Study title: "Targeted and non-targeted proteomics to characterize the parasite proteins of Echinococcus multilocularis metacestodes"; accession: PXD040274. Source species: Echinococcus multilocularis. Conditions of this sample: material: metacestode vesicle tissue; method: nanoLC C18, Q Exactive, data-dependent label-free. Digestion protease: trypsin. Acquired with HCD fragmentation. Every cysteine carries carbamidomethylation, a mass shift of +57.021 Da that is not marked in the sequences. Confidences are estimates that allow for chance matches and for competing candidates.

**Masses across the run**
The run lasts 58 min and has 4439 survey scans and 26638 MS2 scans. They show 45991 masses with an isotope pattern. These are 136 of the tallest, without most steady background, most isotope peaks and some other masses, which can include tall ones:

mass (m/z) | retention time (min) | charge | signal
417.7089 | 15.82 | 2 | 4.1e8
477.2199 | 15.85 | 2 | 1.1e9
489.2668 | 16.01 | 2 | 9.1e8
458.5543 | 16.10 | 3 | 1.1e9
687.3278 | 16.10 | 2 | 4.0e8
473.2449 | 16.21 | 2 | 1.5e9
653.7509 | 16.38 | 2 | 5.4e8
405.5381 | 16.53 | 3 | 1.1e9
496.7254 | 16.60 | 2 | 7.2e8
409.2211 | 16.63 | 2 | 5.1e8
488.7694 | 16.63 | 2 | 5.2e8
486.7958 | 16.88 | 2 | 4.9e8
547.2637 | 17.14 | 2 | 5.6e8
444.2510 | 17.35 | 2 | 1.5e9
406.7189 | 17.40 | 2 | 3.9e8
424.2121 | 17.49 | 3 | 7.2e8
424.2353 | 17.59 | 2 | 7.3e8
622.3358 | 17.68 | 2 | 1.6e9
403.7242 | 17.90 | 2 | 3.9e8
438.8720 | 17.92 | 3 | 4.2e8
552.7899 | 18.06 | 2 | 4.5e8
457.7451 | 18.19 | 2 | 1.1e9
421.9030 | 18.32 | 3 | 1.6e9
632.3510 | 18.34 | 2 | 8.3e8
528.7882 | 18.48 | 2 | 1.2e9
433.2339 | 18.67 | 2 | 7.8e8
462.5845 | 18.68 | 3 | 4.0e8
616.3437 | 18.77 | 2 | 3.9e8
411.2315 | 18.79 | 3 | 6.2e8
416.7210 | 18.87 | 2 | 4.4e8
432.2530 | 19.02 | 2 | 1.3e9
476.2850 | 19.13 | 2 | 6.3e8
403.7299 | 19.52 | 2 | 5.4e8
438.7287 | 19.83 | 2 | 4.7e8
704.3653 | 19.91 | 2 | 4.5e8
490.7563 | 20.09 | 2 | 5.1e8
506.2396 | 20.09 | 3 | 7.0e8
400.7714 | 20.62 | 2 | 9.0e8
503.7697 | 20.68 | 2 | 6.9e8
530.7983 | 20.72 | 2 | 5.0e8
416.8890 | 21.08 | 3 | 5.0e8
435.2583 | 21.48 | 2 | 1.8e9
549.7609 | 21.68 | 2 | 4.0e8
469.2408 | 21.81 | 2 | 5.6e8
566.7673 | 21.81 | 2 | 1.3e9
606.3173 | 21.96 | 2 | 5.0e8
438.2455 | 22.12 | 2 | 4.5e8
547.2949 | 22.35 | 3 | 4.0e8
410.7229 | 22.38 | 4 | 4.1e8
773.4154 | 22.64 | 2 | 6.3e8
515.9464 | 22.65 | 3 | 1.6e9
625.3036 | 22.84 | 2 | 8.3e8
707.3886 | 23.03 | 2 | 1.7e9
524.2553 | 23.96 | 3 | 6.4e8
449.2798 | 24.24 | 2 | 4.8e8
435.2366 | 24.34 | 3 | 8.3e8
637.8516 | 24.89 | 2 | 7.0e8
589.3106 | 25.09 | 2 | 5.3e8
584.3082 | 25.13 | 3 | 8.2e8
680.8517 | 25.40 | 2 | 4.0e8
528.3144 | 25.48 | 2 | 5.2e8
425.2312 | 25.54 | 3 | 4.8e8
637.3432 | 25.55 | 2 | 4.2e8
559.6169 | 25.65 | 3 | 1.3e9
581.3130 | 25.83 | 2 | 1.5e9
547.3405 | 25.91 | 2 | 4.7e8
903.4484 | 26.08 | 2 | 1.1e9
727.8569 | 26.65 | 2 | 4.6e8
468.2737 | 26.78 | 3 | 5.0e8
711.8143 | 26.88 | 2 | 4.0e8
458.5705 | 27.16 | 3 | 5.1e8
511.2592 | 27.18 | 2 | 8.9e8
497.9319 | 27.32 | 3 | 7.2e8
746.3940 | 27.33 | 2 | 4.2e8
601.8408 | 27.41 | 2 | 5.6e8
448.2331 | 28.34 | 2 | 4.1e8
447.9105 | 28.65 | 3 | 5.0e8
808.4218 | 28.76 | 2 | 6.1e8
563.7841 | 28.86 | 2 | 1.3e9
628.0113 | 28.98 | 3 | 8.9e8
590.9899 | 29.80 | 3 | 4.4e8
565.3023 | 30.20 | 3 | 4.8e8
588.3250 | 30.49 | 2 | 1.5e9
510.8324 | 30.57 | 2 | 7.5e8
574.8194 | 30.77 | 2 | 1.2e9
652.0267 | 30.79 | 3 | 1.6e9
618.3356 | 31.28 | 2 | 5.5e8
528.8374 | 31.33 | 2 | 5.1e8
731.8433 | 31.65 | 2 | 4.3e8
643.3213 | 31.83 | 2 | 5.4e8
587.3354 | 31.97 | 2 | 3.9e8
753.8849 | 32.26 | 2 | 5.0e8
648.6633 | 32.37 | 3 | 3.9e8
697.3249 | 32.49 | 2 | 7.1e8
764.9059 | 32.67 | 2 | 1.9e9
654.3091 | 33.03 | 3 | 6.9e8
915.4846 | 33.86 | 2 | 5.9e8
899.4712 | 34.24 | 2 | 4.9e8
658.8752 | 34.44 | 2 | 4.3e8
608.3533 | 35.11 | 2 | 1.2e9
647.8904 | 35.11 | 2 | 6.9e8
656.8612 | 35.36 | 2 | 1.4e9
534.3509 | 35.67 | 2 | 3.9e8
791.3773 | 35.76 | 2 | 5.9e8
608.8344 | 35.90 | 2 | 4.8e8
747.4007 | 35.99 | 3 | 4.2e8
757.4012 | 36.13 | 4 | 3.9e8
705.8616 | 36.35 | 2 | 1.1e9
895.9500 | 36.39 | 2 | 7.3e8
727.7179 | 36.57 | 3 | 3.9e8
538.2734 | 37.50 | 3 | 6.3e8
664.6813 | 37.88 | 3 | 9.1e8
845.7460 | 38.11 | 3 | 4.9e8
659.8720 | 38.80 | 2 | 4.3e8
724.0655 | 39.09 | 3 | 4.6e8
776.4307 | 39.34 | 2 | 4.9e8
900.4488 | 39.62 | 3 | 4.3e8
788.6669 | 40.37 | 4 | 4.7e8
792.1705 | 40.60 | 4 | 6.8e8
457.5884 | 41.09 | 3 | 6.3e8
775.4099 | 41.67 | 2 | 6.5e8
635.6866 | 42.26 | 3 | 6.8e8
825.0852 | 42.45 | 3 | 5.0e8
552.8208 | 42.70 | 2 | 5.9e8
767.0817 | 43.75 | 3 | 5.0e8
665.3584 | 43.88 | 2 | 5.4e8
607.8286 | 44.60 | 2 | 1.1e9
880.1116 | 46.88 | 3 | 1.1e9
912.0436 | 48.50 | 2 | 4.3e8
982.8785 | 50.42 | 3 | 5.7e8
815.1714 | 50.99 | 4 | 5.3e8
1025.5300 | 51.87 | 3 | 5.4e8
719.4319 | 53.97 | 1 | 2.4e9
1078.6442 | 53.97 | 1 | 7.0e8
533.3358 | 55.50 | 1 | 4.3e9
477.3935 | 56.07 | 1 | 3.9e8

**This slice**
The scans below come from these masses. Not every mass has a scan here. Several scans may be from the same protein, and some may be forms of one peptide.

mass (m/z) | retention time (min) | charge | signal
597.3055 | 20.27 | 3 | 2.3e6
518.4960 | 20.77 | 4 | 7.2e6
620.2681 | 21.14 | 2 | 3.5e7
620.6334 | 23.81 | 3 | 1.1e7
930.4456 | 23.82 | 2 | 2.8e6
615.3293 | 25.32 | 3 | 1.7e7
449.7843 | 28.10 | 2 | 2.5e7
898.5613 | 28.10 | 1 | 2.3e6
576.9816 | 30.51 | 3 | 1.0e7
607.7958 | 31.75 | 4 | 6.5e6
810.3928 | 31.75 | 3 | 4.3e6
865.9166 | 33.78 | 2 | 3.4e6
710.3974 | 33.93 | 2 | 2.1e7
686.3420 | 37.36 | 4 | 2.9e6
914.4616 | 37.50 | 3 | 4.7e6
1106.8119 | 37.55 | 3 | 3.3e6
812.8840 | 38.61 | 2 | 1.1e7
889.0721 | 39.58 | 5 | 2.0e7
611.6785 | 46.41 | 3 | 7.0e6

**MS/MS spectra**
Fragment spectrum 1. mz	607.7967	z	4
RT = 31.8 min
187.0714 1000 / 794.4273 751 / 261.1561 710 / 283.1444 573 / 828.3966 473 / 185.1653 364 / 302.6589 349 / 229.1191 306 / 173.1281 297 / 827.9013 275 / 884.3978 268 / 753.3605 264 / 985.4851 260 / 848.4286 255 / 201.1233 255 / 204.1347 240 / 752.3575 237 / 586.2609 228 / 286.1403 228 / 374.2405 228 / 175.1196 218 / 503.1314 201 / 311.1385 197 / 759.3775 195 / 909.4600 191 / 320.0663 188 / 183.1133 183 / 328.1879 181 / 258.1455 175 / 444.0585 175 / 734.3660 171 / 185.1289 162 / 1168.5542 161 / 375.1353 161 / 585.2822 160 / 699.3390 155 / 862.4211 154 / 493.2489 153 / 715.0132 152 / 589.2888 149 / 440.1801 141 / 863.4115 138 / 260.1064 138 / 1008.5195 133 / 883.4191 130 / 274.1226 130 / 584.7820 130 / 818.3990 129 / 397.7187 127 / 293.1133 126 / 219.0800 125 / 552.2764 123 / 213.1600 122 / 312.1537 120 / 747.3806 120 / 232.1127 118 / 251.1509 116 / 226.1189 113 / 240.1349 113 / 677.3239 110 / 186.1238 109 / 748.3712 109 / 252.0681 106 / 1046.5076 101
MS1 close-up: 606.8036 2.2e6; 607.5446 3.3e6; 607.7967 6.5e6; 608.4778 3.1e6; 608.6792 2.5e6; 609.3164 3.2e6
Interpreted peaks:
186.12	y2-H2O
187.07	b2
204.13	y2
258.15	a3
261.16	y3
286.14	b3
328.19	int VLD
374.24	y4
375.14	int DMQ
493.25	y9++
552.28	y15+++
747.38	y7
759.38	y14++
848.43	y8
883.42	y16-NH3++
985.49	y9
First choice: GEVLDMQHGSQFLHTCNVIGGK via the M+1 peak, fairly high

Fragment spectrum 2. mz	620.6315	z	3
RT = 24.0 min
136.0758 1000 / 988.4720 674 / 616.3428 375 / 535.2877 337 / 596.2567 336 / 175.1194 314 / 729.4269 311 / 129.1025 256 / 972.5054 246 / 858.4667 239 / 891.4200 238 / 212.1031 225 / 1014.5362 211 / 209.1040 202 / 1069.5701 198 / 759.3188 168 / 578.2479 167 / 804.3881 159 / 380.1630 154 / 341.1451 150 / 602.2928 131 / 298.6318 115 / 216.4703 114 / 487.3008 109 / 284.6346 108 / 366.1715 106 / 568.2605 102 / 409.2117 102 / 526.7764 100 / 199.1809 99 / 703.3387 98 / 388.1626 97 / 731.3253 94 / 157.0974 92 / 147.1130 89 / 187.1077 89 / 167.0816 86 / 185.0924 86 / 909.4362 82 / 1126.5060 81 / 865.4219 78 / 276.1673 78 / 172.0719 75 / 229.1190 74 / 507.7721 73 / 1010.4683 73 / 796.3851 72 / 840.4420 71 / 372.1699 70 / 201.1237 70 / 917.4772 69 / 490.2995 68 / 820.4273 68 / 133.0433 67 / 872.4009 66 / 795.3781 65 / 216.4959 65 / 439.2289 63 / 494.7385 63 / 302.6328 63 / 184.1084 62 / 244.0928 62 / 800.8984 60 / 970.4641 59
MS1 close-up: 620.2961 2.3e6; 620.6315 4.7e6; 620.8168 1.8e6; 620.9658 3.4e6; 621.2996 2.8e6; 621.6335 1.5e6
Interpreted peaks:
136.08	immonium Y
157.10	int PS-CO
167.08	int PS-H2O
175.12	y1
185.09	int PS
209.10	b2
276.17	y2
298.63	b5++
372.17	b3
380.16	b6++
388.16	int HYS
439.23	y3
494.74	y8++
568.26	a5
578.25	b5-H2O
596.26	b5
602.29	y4
703.34	y5
731.33	a6
759.32	b6
804.39	y6
872.40	b7
891.42	y7
970.46	y8-H2O
988.47	y8
First choice: AHYSHYLPSTTYYTR, high

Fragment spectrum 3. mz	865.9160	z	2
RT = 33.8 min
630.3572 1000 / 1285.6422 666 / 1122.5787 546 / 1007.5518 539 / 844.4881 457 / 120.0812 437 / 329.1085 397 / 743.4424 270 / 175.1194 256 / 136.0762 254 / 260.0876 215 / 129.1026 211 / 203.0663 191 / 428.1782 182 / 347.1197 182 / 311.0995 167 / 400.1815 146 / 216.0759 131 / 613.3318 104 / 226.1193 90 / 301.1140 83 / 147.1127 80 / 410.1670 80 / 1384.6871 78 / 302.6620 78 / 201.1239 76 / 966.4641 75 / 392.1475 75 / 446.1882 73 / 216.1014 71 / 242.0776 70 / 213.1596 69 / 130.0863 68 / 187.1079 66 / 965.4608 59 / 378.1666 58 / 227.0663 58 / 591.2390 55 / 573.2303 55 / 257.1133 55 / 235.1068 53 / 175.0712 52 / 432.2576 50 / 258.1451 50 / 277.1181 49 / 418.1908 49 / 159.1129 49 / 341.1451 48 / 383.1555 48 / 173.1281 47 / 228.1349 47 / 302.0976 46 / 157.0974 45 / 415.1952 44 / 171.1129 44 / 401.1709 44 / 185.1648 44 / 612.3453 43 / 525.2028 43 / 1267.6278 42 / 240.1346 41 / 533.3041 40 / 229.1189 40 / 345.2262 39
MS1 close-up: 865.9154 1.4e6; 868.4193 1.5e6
Interpreted peaks:
136.08	immonium Y
159.11	int SV-CO
171.11	int GL
175.07	a2
175.12	y1
187.11	int SV
203.07	b2
240.13	int SGL-H2O
242.08	b3-H2O
258.15	int SGL
260.09	b3
329.11	b4-H2O
345.23	y3
347.12	b4
378.17	int VYD
418.19	a5
428.18	b5-H2O
432.26	y4
446.19	b5
533.30	y5
591.24	b6-H2O
612.35	y6-H2O
613.33	y6-NH3
630.36	y6
743.44	y7
844.49	y8
1007.55	y9
1122.58	y10
1267.63	y11-H2O
1285.64	y11
First choice: SN[Deamidated]GSVYDYTLPTSGLR, high

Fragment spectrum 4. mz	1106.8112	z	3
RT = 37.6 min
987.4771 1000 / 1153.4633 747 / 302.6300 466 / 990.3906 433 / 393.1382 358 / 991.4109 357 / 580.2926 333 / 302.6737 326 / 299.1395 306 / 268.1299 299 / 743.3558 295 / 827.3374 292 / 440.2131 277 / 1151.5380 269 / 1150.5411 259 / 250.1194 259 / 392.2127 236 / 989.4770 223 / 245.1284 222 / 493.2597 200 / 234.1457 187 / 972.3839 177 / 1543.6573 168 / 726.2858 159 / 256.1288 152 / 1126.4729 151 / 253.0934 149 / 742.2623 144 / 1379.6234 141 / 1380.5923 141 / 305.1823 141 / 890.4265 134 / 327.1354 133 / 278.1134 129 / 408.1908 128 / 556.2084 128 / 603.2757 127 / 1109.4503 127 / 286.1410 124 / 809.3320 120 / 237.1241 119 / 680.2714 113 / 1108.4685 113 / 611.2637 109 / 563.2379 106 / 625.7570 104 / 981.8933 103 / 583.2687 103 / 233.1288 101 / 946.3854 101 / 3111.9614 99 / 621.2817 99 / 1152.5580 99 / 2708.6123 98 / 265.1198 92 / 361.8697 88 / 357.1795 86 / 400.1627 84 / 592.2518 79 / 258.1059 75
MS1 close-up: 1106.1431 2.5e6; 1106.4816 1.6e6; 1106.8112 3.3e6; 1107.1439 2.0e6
Interpreted peaks:
234.15	y2
237.12	int TY-CO
245.13	int PF
253.09	int HD
265.12	int TY
268.13	int PST-H2O
286.14	int PST
299.14	a2
305.18	y3
327.14	b2
357.18	int PSTA
392.21	y4
400.16	int FHD
408.19	int YPF
493.26	y5
580.29	y6
583.27	a4
611.26	b4
625.76	b9++
726.29	b5
743.36	y7
809.33	b6-H2O
827.34	b6
890.43	y8
972.38	b7-H2O
987.48	y9
990.39	b7
1150.54	y10
1151.54	y10 isotope
1153.46	b8
1380.59	y12
1543.66	y13
First choice: YYFHDTYYPSTATYYN[Deamidated]DYPFYSTSASK via the M+2 peak, medium; YYFHDTYYPSTATYYNDYPFYSTSASK via the M+3 peak, very low
Deamidation and a 13C precursor both add about 1 Da.

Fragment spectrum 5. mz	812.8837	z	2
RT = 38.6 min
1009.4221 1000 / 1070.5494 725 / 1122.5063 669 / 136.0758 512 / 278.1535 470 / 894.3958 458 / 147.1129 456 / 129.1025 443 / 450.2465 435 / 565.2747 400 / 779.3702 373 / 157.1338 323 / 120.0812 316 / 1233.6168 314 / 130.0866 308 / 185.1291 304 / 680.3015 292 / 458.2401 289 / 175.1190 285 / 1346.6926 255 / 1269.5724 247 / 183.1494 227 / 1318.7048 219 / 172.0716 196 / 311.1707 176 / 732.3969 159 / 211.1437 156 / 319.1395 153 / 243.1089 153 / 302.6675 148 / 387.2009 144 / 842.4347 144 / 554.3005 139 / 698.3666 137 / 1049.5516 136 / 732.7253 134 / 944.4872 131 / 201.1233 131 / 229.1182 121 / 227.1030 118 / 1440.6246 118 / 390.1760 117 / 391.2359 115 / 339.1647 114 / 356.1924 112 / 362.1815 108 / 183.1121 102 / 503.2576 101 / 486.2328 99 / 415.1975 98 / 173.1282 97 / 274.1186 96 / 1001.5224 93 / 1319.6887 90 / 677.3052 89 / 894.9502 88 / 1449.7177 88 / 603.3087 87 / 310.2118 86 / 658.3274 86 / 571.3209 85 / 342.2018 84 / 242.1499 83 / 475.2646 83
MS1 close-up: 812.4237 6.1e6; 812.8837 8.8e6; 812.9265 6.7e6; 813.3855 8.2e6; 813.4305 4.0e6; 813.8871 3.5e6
Interpreted peaks:
120.08	immonium F
157.13	a2
172.07	int GN
175.12	y1
185.13	b2
201.12	int LD-CO
229.12	int LD
242.15	b3
243.11	int AGN
319.14	int GNF
339.16	b4-NH3
356.19	b4
390.18	int AGNF
450.25	y3
475.26	a5
486.23	b5-NH3
503.26	b5
565.27	y4
680.30	y5
779.37	y6
894.40	y7
1009.42	y8
1122.51	y9
1269.57	y10
1440.62	y12
First choice: LAGNFLDDVDDFQR, high

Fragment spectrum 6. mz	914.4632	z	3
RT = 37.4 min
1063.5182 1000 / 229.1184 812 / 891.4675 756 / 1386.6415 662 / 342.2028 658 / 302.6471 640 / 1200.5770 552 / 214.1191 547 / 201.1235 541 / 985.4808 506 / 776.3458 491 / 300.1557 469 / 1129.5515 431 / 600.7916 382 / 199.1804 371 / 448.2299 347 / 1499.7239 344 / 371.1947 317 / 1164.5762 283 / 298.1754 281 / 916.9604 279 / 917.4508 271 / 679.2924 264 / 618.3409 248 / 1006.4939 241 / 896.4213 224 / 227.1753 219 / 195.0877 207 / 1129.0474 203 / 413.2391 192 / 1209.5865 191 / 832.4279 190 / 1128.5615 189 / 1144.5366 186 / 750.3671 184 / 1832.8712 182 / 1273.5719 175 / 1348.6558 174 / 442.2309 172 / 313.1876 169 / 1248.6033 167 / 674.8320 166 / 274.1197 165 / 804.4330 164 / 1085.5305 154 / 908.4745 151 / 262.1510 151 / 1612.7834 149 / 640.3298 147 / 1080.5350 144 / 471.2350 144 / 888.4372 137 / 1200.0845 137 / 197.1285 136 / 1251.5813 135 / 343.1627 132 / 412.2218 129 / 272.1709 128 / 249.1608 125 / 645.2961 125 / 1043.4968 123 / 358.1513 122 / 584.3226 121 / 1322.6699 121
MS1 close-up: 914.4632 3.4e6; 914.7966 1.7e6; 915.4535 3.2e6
Interpreted peaks:
195.09	int HG
199.18	int II-CO
201.12	a2
227.18	int II
229.12	b2
262.15	y2
274.12	int WS
300.16	int DLA
342.20	b3
358.15	int HGY
371.19	int DLAA
413.24	b4
448.23	y3
471.24	int IHGY
600.79	y11++
618.34	y5
640.33	b7-H2O
750.37	y14++
804.43	y7
888.44	y16++
891.47	y8
908.47	b9
916.96	y17++
985.48	y18++
1006.49	y9
1063.52	y10
1085.53	y20++
1128.56	b11
1129.05	y21++
1129.55	y21++ isotope
1164.58	y22++
1200.08	y23++
1200.58	y11
1386.64	y13
1499.72	y14
1832.87	y17
First choice: LDLAASSIHGYIIGEHGDSSVAVWSR via the M+1 peak, high

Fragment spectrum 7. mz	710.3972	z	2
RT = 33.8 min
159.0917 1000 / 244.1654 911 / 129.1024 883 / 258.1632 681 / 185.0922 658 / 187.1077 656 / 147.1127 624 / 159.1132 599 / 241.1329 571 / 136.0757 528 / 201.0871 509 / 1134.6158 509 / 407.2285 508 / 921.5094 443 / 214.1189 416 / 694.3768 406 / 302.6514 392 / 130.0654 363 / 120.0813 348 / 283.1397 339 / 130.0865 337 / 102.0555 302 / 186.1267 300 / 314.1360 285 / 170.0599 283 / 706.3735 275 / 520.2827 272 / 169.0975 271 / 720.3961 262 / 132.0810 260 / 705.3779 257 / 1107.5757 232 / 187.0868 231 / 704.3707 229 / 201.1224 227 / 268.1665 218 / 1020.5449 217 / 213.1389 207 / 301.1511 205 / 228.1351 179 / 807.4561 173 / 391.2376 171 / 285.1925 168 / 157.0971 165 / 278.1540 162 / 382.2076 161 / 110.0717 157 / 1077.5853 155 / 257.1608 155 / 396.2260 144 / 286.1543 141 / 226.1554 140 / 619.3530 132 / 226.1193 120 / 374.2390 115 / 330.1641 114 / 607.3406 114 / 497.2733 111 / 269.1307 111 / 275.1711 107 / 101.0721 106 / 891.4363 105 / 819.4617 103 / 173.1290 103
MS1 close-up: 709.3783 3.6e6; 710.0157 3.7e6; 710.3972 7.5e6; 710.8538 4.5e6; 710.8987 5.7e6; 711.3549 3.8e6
Interpreted peaks:
129.10	y1-H2O
130.09	y1-NH3
136.08	immonium Y
147.11	y1
159.11	a2
169.10	b2-H2O
187.11	b2
214.12	int VGG
226.16	y2-H2O
244.17	y2
268.17	b3-H2O
301.15	int SVGG
382.21	b5-H2O
407.23	y3
607.34	y5
694.38	y6
807.46	y7
921.51	y8
1077.59	y10
1134.62	y11
First choice: VSVGGVNLSTVYPK, high

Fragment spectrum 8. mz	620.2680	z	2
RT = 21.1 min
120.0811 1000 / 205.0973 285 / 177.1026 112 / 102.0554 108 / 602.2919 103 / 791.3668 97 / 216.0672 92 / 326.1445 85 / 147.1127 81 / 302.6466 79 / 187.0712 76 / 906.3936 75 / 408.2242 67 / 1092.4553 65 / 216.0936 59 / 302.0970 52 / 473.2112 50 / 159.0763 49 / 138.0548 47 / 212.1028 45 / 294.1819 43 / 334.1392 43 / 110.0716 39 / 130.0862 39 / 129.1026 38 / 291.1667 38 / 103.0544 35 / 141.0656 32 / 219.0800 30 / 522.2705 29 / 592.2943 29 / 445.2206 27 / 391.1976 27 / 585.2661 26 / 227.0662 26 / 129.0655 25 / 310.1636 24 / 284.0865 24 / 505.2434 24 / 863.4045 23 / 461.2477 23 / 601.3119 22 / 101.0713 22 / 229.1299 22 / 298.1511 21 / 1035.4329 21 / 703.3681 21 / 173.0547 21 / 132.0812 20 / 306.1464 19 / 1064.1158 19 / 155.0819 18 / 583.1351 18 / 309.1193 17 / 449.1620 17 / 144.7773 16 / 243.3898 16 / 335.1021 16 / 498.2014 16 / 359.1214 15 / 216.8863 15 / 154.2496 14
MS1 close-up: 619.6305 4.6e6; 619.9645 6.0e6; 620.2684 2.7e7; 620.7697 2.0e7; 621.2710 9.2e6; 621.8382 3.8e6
Interpreted peaks:
102.06	immonium E
120.08	immonium F
129.10	y1-H2O
130.09	y1-NH3
147.11	y1
159.08	int GE-CO
173.05	int DG
177.10	a2
187.07	int GE
205.10	b2
212.10	int PN
284.09	int GED-H2O
294.18	y2
302.10	int GED
306.15	a3
310.16	y5++
326.14	int PNN
334.14	b3
359.12	int GEDG
391.20	y3-NH3
408.22	y3
449.16	b4
473.21	int PNNF
505.24	y4-NH3
522.27	y4
602.29	y5-NH3
791.37	y7
906.39	y8
1035.43	y9
1092.46	y10
First choice: FGEDGDPNNFK, high

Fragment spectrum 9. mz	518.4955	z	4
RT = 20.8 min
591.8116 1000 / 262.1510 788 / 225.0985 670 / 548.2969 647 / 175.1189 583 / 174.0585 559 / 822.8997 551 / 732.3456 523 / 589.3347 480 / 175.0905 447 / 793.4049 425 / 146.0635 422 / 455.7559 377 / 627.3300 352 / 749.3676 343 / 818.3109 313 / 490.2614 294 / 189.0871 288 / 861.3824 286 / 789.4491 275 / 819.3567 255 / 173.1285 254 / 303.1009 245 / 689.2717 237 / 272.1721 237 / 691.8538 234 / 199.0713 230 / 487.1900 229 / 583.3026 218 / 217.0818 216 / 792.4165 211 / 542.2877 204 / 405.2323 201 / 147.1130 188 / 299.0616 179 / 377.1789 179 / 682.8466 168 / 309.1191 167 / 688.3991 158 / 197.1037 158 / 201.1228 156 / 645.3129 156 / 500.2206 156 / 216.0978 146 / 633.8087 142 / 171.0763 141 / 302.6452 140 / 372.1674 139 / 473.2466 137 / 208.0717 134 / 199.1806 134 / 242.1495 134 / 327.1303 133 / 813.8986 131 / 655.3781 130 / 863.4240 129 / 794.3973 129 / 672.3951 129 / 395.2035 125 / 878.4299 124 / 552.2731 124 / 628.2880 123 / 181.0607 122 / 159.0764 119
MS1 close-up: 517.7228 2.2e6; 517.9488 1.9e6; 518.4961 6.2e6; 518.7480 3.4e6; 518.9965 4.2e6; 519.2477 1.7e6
Interpreted peaks:
175.09	a2
175.12	y1
216.10	int ASG
272.17	y2
372.17	int SHF
405.23	y6++
455.76	y7++
487.19	int SHFD
542.29	y4-NH3
548.30	y9++
583.30	y10-NH3++
591.81	y10++
627.33	y11++
672.40	y5
682.85	y12-H2O++
689.27	b6
691.85	y12++
749.37	y13++
813.90	y14-H2O++
818.31	b7
822.90	y14++
First choice: AMSHFDEASGQTHLMRPR, high
Another precursor seems to contribute: KEHPNGVTVVLDSR/3 at m/z 517.61, with y2 262.15, y3 377.18, b3 395.20, y4 490.26, y5 589.33, y6 688.40, y7 789.45

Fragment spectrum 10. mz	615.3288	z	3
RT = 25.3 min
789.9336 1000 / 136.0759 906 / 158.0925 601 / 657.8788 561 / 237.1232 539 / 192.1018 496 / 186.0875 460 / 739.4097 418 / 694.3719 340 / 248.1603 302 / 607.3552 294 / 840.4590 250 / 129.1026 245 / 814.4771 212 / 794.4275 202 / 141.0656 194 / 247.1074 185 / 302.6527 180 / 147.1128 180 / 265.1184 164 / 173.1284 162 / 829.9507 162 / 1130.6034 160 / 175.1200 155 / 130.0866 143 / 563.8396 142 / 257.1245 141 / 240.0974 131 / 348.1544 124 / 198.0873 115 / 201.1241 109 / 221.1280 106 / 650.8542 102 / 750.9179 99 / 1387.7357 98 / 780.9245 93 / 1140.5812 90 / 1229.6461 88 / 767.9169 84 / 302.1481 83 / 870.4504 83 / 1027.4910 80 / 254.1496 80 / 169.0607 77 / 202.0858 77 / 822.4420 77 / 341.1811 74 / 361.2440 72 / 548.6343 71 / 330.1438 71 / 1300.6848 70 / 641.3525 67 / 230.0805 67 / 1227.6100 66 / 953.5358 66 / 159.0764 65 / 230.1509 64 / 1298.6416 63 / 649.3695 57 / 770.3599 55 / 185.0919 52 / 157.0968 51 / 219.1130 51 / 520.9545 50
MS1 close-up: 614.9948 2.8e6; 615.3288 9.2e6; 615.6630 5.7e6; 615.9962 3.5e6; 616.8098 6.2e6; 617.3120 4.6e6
Interpreted peaks:
129.10	int GV-CO
136.08	immonium Y
157.10	int GV
158.09	y1-NH3
173.13	int VT-CO
175.12	y1
201.12	int VT
237.12	a2
247.11	b2-H2O
265.12	b2
302.15	y3-NH3
348.15	b3-H2O
563.84	y11++
607.36	y12++
649.37	y13-NH3++
657.88	y13++
739.41	y14++
780.92	y15-H2O++
789.93	y15++
814.48	y8
840.46	y16++
First choice: YTTYTSGVRPVTVVGSR via the M+1 peak, high

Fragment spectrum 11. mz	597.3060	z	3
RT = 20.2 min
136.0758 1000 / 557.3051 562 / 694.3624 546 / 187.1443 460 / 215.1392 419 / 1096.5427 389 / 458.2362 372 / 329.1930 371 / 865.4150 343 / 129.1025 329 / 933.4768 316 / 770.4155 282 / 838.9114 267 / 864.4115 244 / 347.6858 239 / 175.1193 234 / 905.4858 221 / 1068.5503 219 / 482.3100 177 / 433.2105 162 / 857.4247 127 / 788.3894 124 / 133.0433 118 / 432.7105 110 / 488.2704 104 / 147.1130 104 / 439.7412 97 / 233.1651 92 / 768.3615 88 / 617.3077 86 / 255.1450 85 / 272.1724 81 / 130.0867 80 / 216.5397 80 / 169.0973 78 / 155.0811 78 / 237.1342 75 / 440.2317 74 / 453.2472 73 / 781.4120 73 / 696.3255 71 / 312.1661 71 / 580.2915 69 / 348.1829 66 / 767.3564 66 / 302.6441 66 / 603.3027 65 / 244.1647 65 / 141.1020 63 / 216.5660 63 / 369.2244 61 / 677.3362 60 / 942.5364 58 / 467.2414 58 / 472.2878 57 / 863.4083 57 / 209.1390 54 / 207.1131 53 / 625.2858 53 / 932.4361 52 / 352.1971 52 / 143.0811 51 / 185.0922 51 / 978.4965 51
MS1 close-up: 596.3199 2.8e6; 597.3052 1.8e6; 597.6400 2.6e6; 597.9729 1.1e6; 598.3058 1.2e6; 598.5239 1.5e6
Interpreted peaks:
136.08	immonium Y
155.08	int GP
175.12	y1
185.09	int PS
187.14	a2
209.14	int HV-CO
215.14	b2
237.13	int HV
255.15	y2-NH3
272.17	y2
312.17	y3-NH3
329.19	y3
347.69	y6++
458.24	y4
467.24	b8++
472.29	b4
557.31	y5
617.31	b10++
677.34	y6-NH3
694.36	y6
770.42	b7
788.39	y13++
838.91	y14++
857.42	y7
905.49	a8
933.48	b8
1068.55	a9
1096.54	b9
First choice: ITTRPSNYYHVEGPR, high

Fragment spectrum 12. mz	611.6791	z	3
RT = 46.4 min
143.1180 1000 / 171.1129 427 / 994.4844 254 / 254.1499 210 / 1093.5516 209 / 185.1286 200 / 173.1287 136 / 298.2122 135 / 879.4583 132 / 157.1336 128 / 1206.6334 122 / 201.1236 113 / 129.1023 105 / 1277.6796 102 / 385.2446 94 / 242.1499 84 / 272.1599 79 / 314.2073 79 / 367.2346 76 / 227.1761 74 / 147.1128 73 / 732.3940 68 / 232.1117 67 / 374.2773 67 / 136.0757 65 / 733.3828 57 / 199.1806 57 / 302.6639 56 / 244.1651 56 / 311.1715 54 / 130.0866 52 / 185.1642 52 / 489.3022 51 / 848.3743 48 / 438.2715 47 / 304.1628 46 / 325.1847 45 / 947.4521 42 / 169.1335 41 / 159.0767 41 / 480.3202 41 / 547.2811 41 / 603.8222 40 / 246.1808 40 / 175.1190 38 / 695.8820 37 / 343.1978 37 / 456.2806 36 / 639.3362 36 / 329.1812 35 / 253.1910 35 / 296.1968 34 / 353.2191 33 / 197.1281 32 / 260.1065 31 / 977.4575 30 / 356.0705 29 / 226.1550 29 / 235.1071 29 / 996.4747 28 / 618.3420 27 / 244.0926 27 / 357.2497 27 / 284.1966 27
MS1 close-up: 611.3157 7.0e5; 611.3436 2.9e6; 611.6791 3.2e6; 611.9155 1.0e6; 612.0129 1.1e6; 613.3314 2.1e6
Interpreted peaks:
129.10	y1-H2O
130.09	y1-NH3
143.12	a2
147.11	y1
157.13	int LA-CO
159.08	int AS
171.11	b2
173.13	int SI-CO
185.13	int LA
199.18	int IL-CO
201.12	int SI
227.18	int IL
242.15	b3
244.09	int NE
246.18	y2
254.15	int LAS-H2O
272.16	int LAS
284.20	int ALV
296.20	int SIL-H2O
298.21	int ILA
311.17	b4-H2O
314.21	int SIL
329.18	b4
343.20	int DKV
357.25	y3-NH3
374.28	y3
385.24	int LASI
489.30	y4
547.28	y9++
603.82	y10++
618.34	y5
639.34	y11++
695.88	y12++
732.39	y6
879.46	y7
977.46	y8-NH3
994.48	y8
1093.55	y9
1206.63	y10
1277.68	y11
First choice: GLASILALVDFNEDKVK via the M+1 peak, high

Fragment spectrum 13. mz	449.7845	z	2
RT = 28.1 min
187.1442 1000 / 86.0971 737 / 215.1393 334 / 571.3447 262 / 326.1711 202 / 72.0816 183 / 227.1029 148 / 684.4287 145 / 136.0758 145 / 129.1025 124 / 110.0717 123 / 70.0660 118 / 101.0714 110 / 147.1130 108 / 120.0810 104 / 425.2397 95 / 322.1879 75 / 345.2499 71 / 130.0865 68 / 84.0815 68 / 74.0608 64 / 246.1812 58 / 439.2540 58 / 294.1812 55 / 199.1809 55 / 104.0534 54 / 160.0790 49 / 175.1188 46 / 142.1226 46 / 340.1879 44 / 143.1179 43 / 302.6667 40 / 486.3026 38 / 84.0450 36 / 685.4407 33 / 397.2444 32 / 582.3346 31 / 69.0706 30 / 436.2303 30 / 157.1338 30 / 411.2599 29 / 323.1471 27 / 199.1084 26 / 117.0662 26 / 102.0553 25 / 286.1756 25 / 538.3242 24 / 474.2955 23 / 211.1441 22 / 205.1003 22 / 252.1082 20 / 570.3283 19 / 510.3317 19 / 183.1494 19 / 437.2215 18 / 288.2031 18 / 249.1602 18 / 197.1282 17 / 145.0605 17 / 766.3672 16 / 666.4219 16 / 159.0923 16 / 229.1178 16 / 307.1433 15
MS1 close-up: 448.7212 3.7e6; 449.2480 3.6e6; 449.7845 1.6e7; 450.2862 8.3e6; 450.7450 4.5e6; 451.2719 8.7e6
Interpreted peaks:
70.07	immonium P
72.08	immonium V
74.06	a1
84.05	immonium E-H2O
84.08	immonium K-NH3
86.10	immonium L/I
102.06	immonium E
129.10	y1-H2O
130.09	y1-NH3
147.11	y1
183.15	int IP-CO
187.14	a2
197.13	b2-H2O
199.11	int PE-CO
211.14	int IP
215.14	b2
227.10	int PE
229.12	int EV
246.18	y2
286.18	y5++
326.17	int PEV
340.19	int IPE
345.25	y3
425.24	int PEVV
439.25	int IPEV
474.30	y4
571.34	y5
666.42	y6-H2O
684.43	y6
First choice: TIIPEVVK, high

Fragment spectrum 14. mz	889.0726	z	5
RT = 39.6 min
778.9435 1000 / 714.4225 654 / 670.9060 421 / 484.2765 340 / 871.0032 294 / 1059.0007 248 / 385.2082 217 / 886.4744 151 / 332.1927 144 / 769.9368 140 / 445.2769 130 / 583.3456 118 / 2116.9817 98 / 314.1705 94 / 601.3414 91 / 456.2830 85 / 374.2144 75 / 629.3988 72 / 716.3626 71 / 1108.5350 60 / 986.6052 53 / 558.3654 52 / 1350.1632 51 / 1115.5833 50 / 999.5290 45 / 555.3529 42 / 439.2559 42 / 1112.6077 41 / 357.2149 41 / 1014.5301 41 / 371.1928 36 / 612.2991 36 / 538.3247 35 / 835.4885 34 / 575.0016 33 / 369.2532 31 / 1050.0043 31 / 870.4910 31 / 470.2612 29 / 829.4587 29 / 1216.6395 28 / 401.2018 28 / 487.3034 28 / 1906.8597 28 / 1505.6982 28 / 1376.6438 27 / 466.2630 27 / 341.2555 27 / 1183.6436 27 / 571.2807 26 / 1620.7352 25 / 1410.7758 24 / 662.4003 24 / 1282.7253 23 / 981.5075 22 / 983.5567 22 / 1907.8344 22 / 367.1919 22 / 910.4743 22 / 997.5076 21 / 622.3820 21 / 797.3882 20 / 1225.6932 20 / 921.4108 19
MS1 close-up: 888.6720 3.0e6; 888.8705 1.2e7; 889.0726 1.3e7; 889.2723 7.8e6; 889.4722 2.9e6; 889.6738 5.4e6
Interpreted peaks: no assignments
First choice: unknown

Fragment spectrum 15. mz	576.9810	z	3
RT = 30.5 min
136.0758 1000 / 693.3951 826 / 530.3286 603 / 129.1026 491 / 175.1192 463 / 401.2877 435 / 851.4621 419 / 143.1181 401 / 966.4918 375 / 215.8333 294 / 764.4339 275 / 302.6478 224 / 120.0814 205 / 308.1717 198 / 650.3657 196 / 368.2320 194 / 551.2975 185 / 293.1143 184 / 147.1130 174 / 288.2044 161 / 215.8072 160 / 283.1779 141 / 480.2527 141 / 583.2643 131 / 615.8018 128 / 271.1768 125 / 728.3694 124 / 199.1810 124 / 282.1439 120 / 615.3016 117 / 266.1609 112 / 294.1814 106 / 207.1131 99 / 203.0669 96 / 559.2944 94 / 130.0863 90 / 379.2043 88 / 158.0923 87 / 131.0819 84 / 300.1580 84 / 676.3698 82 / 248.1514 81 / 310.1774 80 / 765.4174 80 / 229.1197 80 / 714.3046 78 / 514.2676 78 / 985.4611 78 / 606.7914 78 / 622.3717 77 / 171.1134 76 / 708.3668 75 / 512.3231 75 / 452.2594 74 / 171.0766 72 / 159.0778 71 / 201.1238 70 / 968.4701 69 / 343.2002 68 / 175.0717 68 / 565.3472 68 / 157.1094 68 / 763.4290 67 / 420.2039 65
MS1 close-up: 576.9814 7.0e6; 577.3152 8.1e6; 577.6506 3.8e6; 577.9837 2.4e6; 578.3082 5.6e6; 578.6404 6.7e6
Interpreted peaks:
131.08	int SA-CO
136.08	immonium Y
143.12	a2
157.11	y1-H2O
158.09	y1-NH3
159.08	int SA
171.11	b2
175.07	int DS-CO
175.12	y1
201.12	int ID-CO
203.07	int DS
229.12	int ID
266.16	int HK
271.18	y2-NH3
288.20	y2
293.11	int YE
308.17	b3
343.20	int KDV
401.29	y3
512.32	y4-H2O
530.33	y4
551.30	b5
622.37	a6
650.37	b6
676.37	y5-NH3
693.40	y5
764.43	y6
851.46	y7
966.49	y8
First choice: AVHKDVIDSAYEIIR, high

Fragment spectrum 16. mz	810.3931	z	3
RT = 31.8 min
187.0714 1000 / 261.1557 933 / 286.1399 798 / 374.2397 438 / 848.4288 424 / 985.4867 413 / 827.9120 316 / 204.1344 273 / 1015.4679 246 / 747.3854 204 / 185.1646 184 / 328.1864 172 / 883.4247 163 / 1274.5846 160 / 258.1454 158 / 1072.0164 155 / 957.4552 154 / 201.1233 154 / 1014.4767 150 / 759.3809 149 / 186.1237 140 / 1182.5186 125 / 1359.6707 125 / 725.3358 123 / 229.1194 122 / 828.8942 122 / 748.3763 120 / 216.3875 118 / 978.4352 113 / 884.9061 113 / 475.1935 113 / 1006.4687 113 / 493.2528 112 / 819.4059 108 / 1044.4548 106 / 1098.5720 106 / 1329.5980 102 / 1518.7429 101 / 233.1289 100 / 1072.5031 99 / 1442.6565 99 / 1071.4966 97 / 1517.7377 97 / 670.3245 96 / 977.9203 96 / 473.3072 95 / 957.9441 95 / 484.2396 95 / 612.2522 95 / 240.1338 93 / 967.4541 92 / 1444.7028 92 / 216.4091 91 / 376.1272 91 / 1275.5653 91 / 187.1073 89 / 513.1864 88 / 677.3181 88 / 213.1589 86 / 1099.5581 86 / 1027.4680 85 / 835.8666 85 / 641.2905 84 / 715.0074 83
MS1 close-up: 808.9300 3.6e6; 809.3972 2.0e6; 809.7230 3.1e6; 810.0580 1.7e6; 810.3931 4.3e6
Interpreted peaks:
185.16	int VL-CO
186.12	y2-H2O
187.07	b2
187.11	y2-NH3
201.12	int EV-CO
204.13	y2
213.16	int VL
229.12	int EV
258.15	a3
261.16	y3
286.14	b3
328.19	int VLD
374.24	y4
376.13	int TCN
473.31	y5
475.19	int TCNV
484.24	y9-H2O++
493.25	y9++
513.19	int HTCN
747.39	y7
759.38	y14++
819.41	y15-NH3++
827.91	y15++
848.43	y8
883.42	y16-NH3++
957.46	y17++
977.92	b17++
985.49	y9
1006.47	y18-NH3++
1027.47	b18++
1098.57	y10
1182.52	b11
1329.60	b12
1442.66	b13
1517.74	y14
1518.74	y14 isotope
First choice: GEVLDMQHGSQFLHTCNVIGGK via the M+2 peak, high

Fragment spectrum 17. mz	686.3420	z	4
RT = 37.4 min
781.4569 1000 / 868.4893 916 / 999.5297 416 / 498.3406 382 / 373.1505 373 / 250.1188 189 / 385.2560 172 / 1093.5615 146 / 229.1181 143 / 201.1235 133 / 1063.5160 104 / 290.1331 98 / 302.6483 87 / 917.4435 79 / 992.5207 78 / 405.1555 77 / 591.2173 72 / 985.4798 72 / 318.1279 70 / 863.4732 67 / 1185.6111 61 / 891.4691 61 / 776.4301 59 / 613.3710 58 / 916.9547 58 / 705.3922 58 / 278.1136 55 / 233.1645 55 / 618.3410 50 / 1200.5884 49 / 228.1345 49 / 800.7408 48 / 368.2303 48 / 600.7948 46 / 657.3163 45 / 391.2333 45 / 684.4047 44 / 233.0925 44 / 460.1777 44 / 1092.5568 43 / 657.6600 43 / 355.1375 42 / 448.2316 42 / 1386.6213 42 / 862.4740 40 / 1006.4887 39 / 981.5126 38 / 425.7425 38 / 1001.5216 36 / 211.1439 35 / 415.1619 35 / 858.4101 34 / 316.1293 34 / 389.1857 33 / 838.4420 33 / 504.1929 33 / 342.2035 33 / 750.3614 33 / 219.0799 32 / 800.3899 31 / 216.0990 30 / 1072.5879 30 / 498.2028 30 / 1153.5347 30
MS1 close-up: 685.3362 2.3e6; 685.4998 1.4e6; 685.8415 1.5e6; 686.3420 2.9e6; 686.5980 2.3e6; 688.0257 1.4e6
Interpreted peaks:
201.12	a2
229.12	b2
342.20	b3
448.23	y3
600.79	y11++
618.34	y5
657.32	y18+++
750.36	y14++
800.39	y23+++
891.47	y8
916.95	y17++
985.48	y18++
1006.49	y9
1063.52	y10
1200.59	y11
1386.62	y13
First choice: LDLAASSIHGYIIGEHGDSSVAVWSR via the M+2 peak, fairly high

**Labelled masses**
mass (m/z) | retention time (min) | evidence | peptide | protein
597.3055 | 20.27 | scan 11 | ITTRPSNYYHVEGPR | Expressed conserved protein (A0A087W1K5)
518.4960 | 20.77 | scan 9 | AMSHFDEASGQTHLMRPR | Expressed conserved protein (A0A087W1K5)
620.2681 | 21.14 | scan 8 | FGEDGDPNNFK | L-lactate dehydrogenase (A0A068Y9F0)
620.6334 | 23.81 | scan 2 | AHYSHYLPSTTYYTR | Expressed conserved protein (A0A087W1K5)
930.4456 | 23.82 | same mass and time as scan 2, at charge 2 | AHYSHYLPSTTYYTR | Expressed conserved protein (A0A087W1K5)
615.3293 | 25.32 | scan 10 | YTTYTSGVRPVTVVGSR via the M+1 peak | Expressed conserved protein (A0A087W1K5)
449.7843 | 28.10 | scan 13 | TIIPEVVK | L-lactate dehydrogenase (A0A068Y9F0)
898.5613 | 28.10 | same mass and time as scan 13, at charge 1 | TIIPEVVK | L-lactate dehydrogenase (A0A068Y9F0)
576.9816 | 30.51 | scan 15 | AVHKDVIDSAYEIIR | L-lactate dehydrogenase (A0A068Y9F0)
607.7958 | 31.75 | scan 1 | GEVLDMQHGSQFLHTCNVIGGK via the M+1 peak | L-lactate dehydrogenase (A0A068Y9F0)
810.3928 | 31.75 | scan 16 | GEVLDMQHGSQFLHTCNVIGGK via the M+2 peak | L-lactate dehydrogenase (A0A068Y9F0)
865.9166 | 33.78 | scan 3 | SN[Deamidated]GSVYDYTLPTSGLR | Expressed conserved protein (A0A087W1K5)
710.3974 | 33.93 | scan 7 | VSVGGVNLSTVYPK | L-lactate dehydrogenase (A0A068Y9F0)
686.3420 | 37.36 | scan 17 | LDLAASSIHGYIIGEHGDSSVAVWSR via the M+2 peak | L-lactate dehydrogenase (A0A068Y9F0)
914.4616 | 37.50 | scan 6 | LDLAASSIHGYIIGEHGDSSVAVWSR via the M+1 peak | L-lactate dehydrogenase (A0A068Y9F0)
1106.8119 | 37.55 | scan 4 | YYFHDTYYPSTATYYN[Deamidated]DYPFYSTSASK via the M+2 peak (uncertain) | Expressed conserved protein (A0A087W1K5)
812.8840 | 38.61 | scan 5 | LAGNFLDDVDDFQR | Expressed conserved protein (A0A087W1K5)
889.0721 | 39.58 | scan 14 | unlabelled | -
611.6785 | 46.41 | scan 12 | GLASILALVDFNEDKVK via the M+1 peak | L-lactate dehydrogenase (A0A068Y9F0)

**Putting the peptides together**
- Scans 1, 6, 7, 8, 12, 13, 15, 16 and 17: 7 peptides of L-lactate dehydrogenase (A0A068Y9F0). These scans cover residues 42-80, 118-125 and 177-242 of its 395 residues.
- Scans 2, 3, 4, 5, 9, 10 and 11: 7 peptides of Expressed conserved protein (EmuJ_000224500, A0A087W1K5). These scans cover residues 11-24, 33-50, 58-72, 82-98, 114-140 and 148-178 of its 396 residues.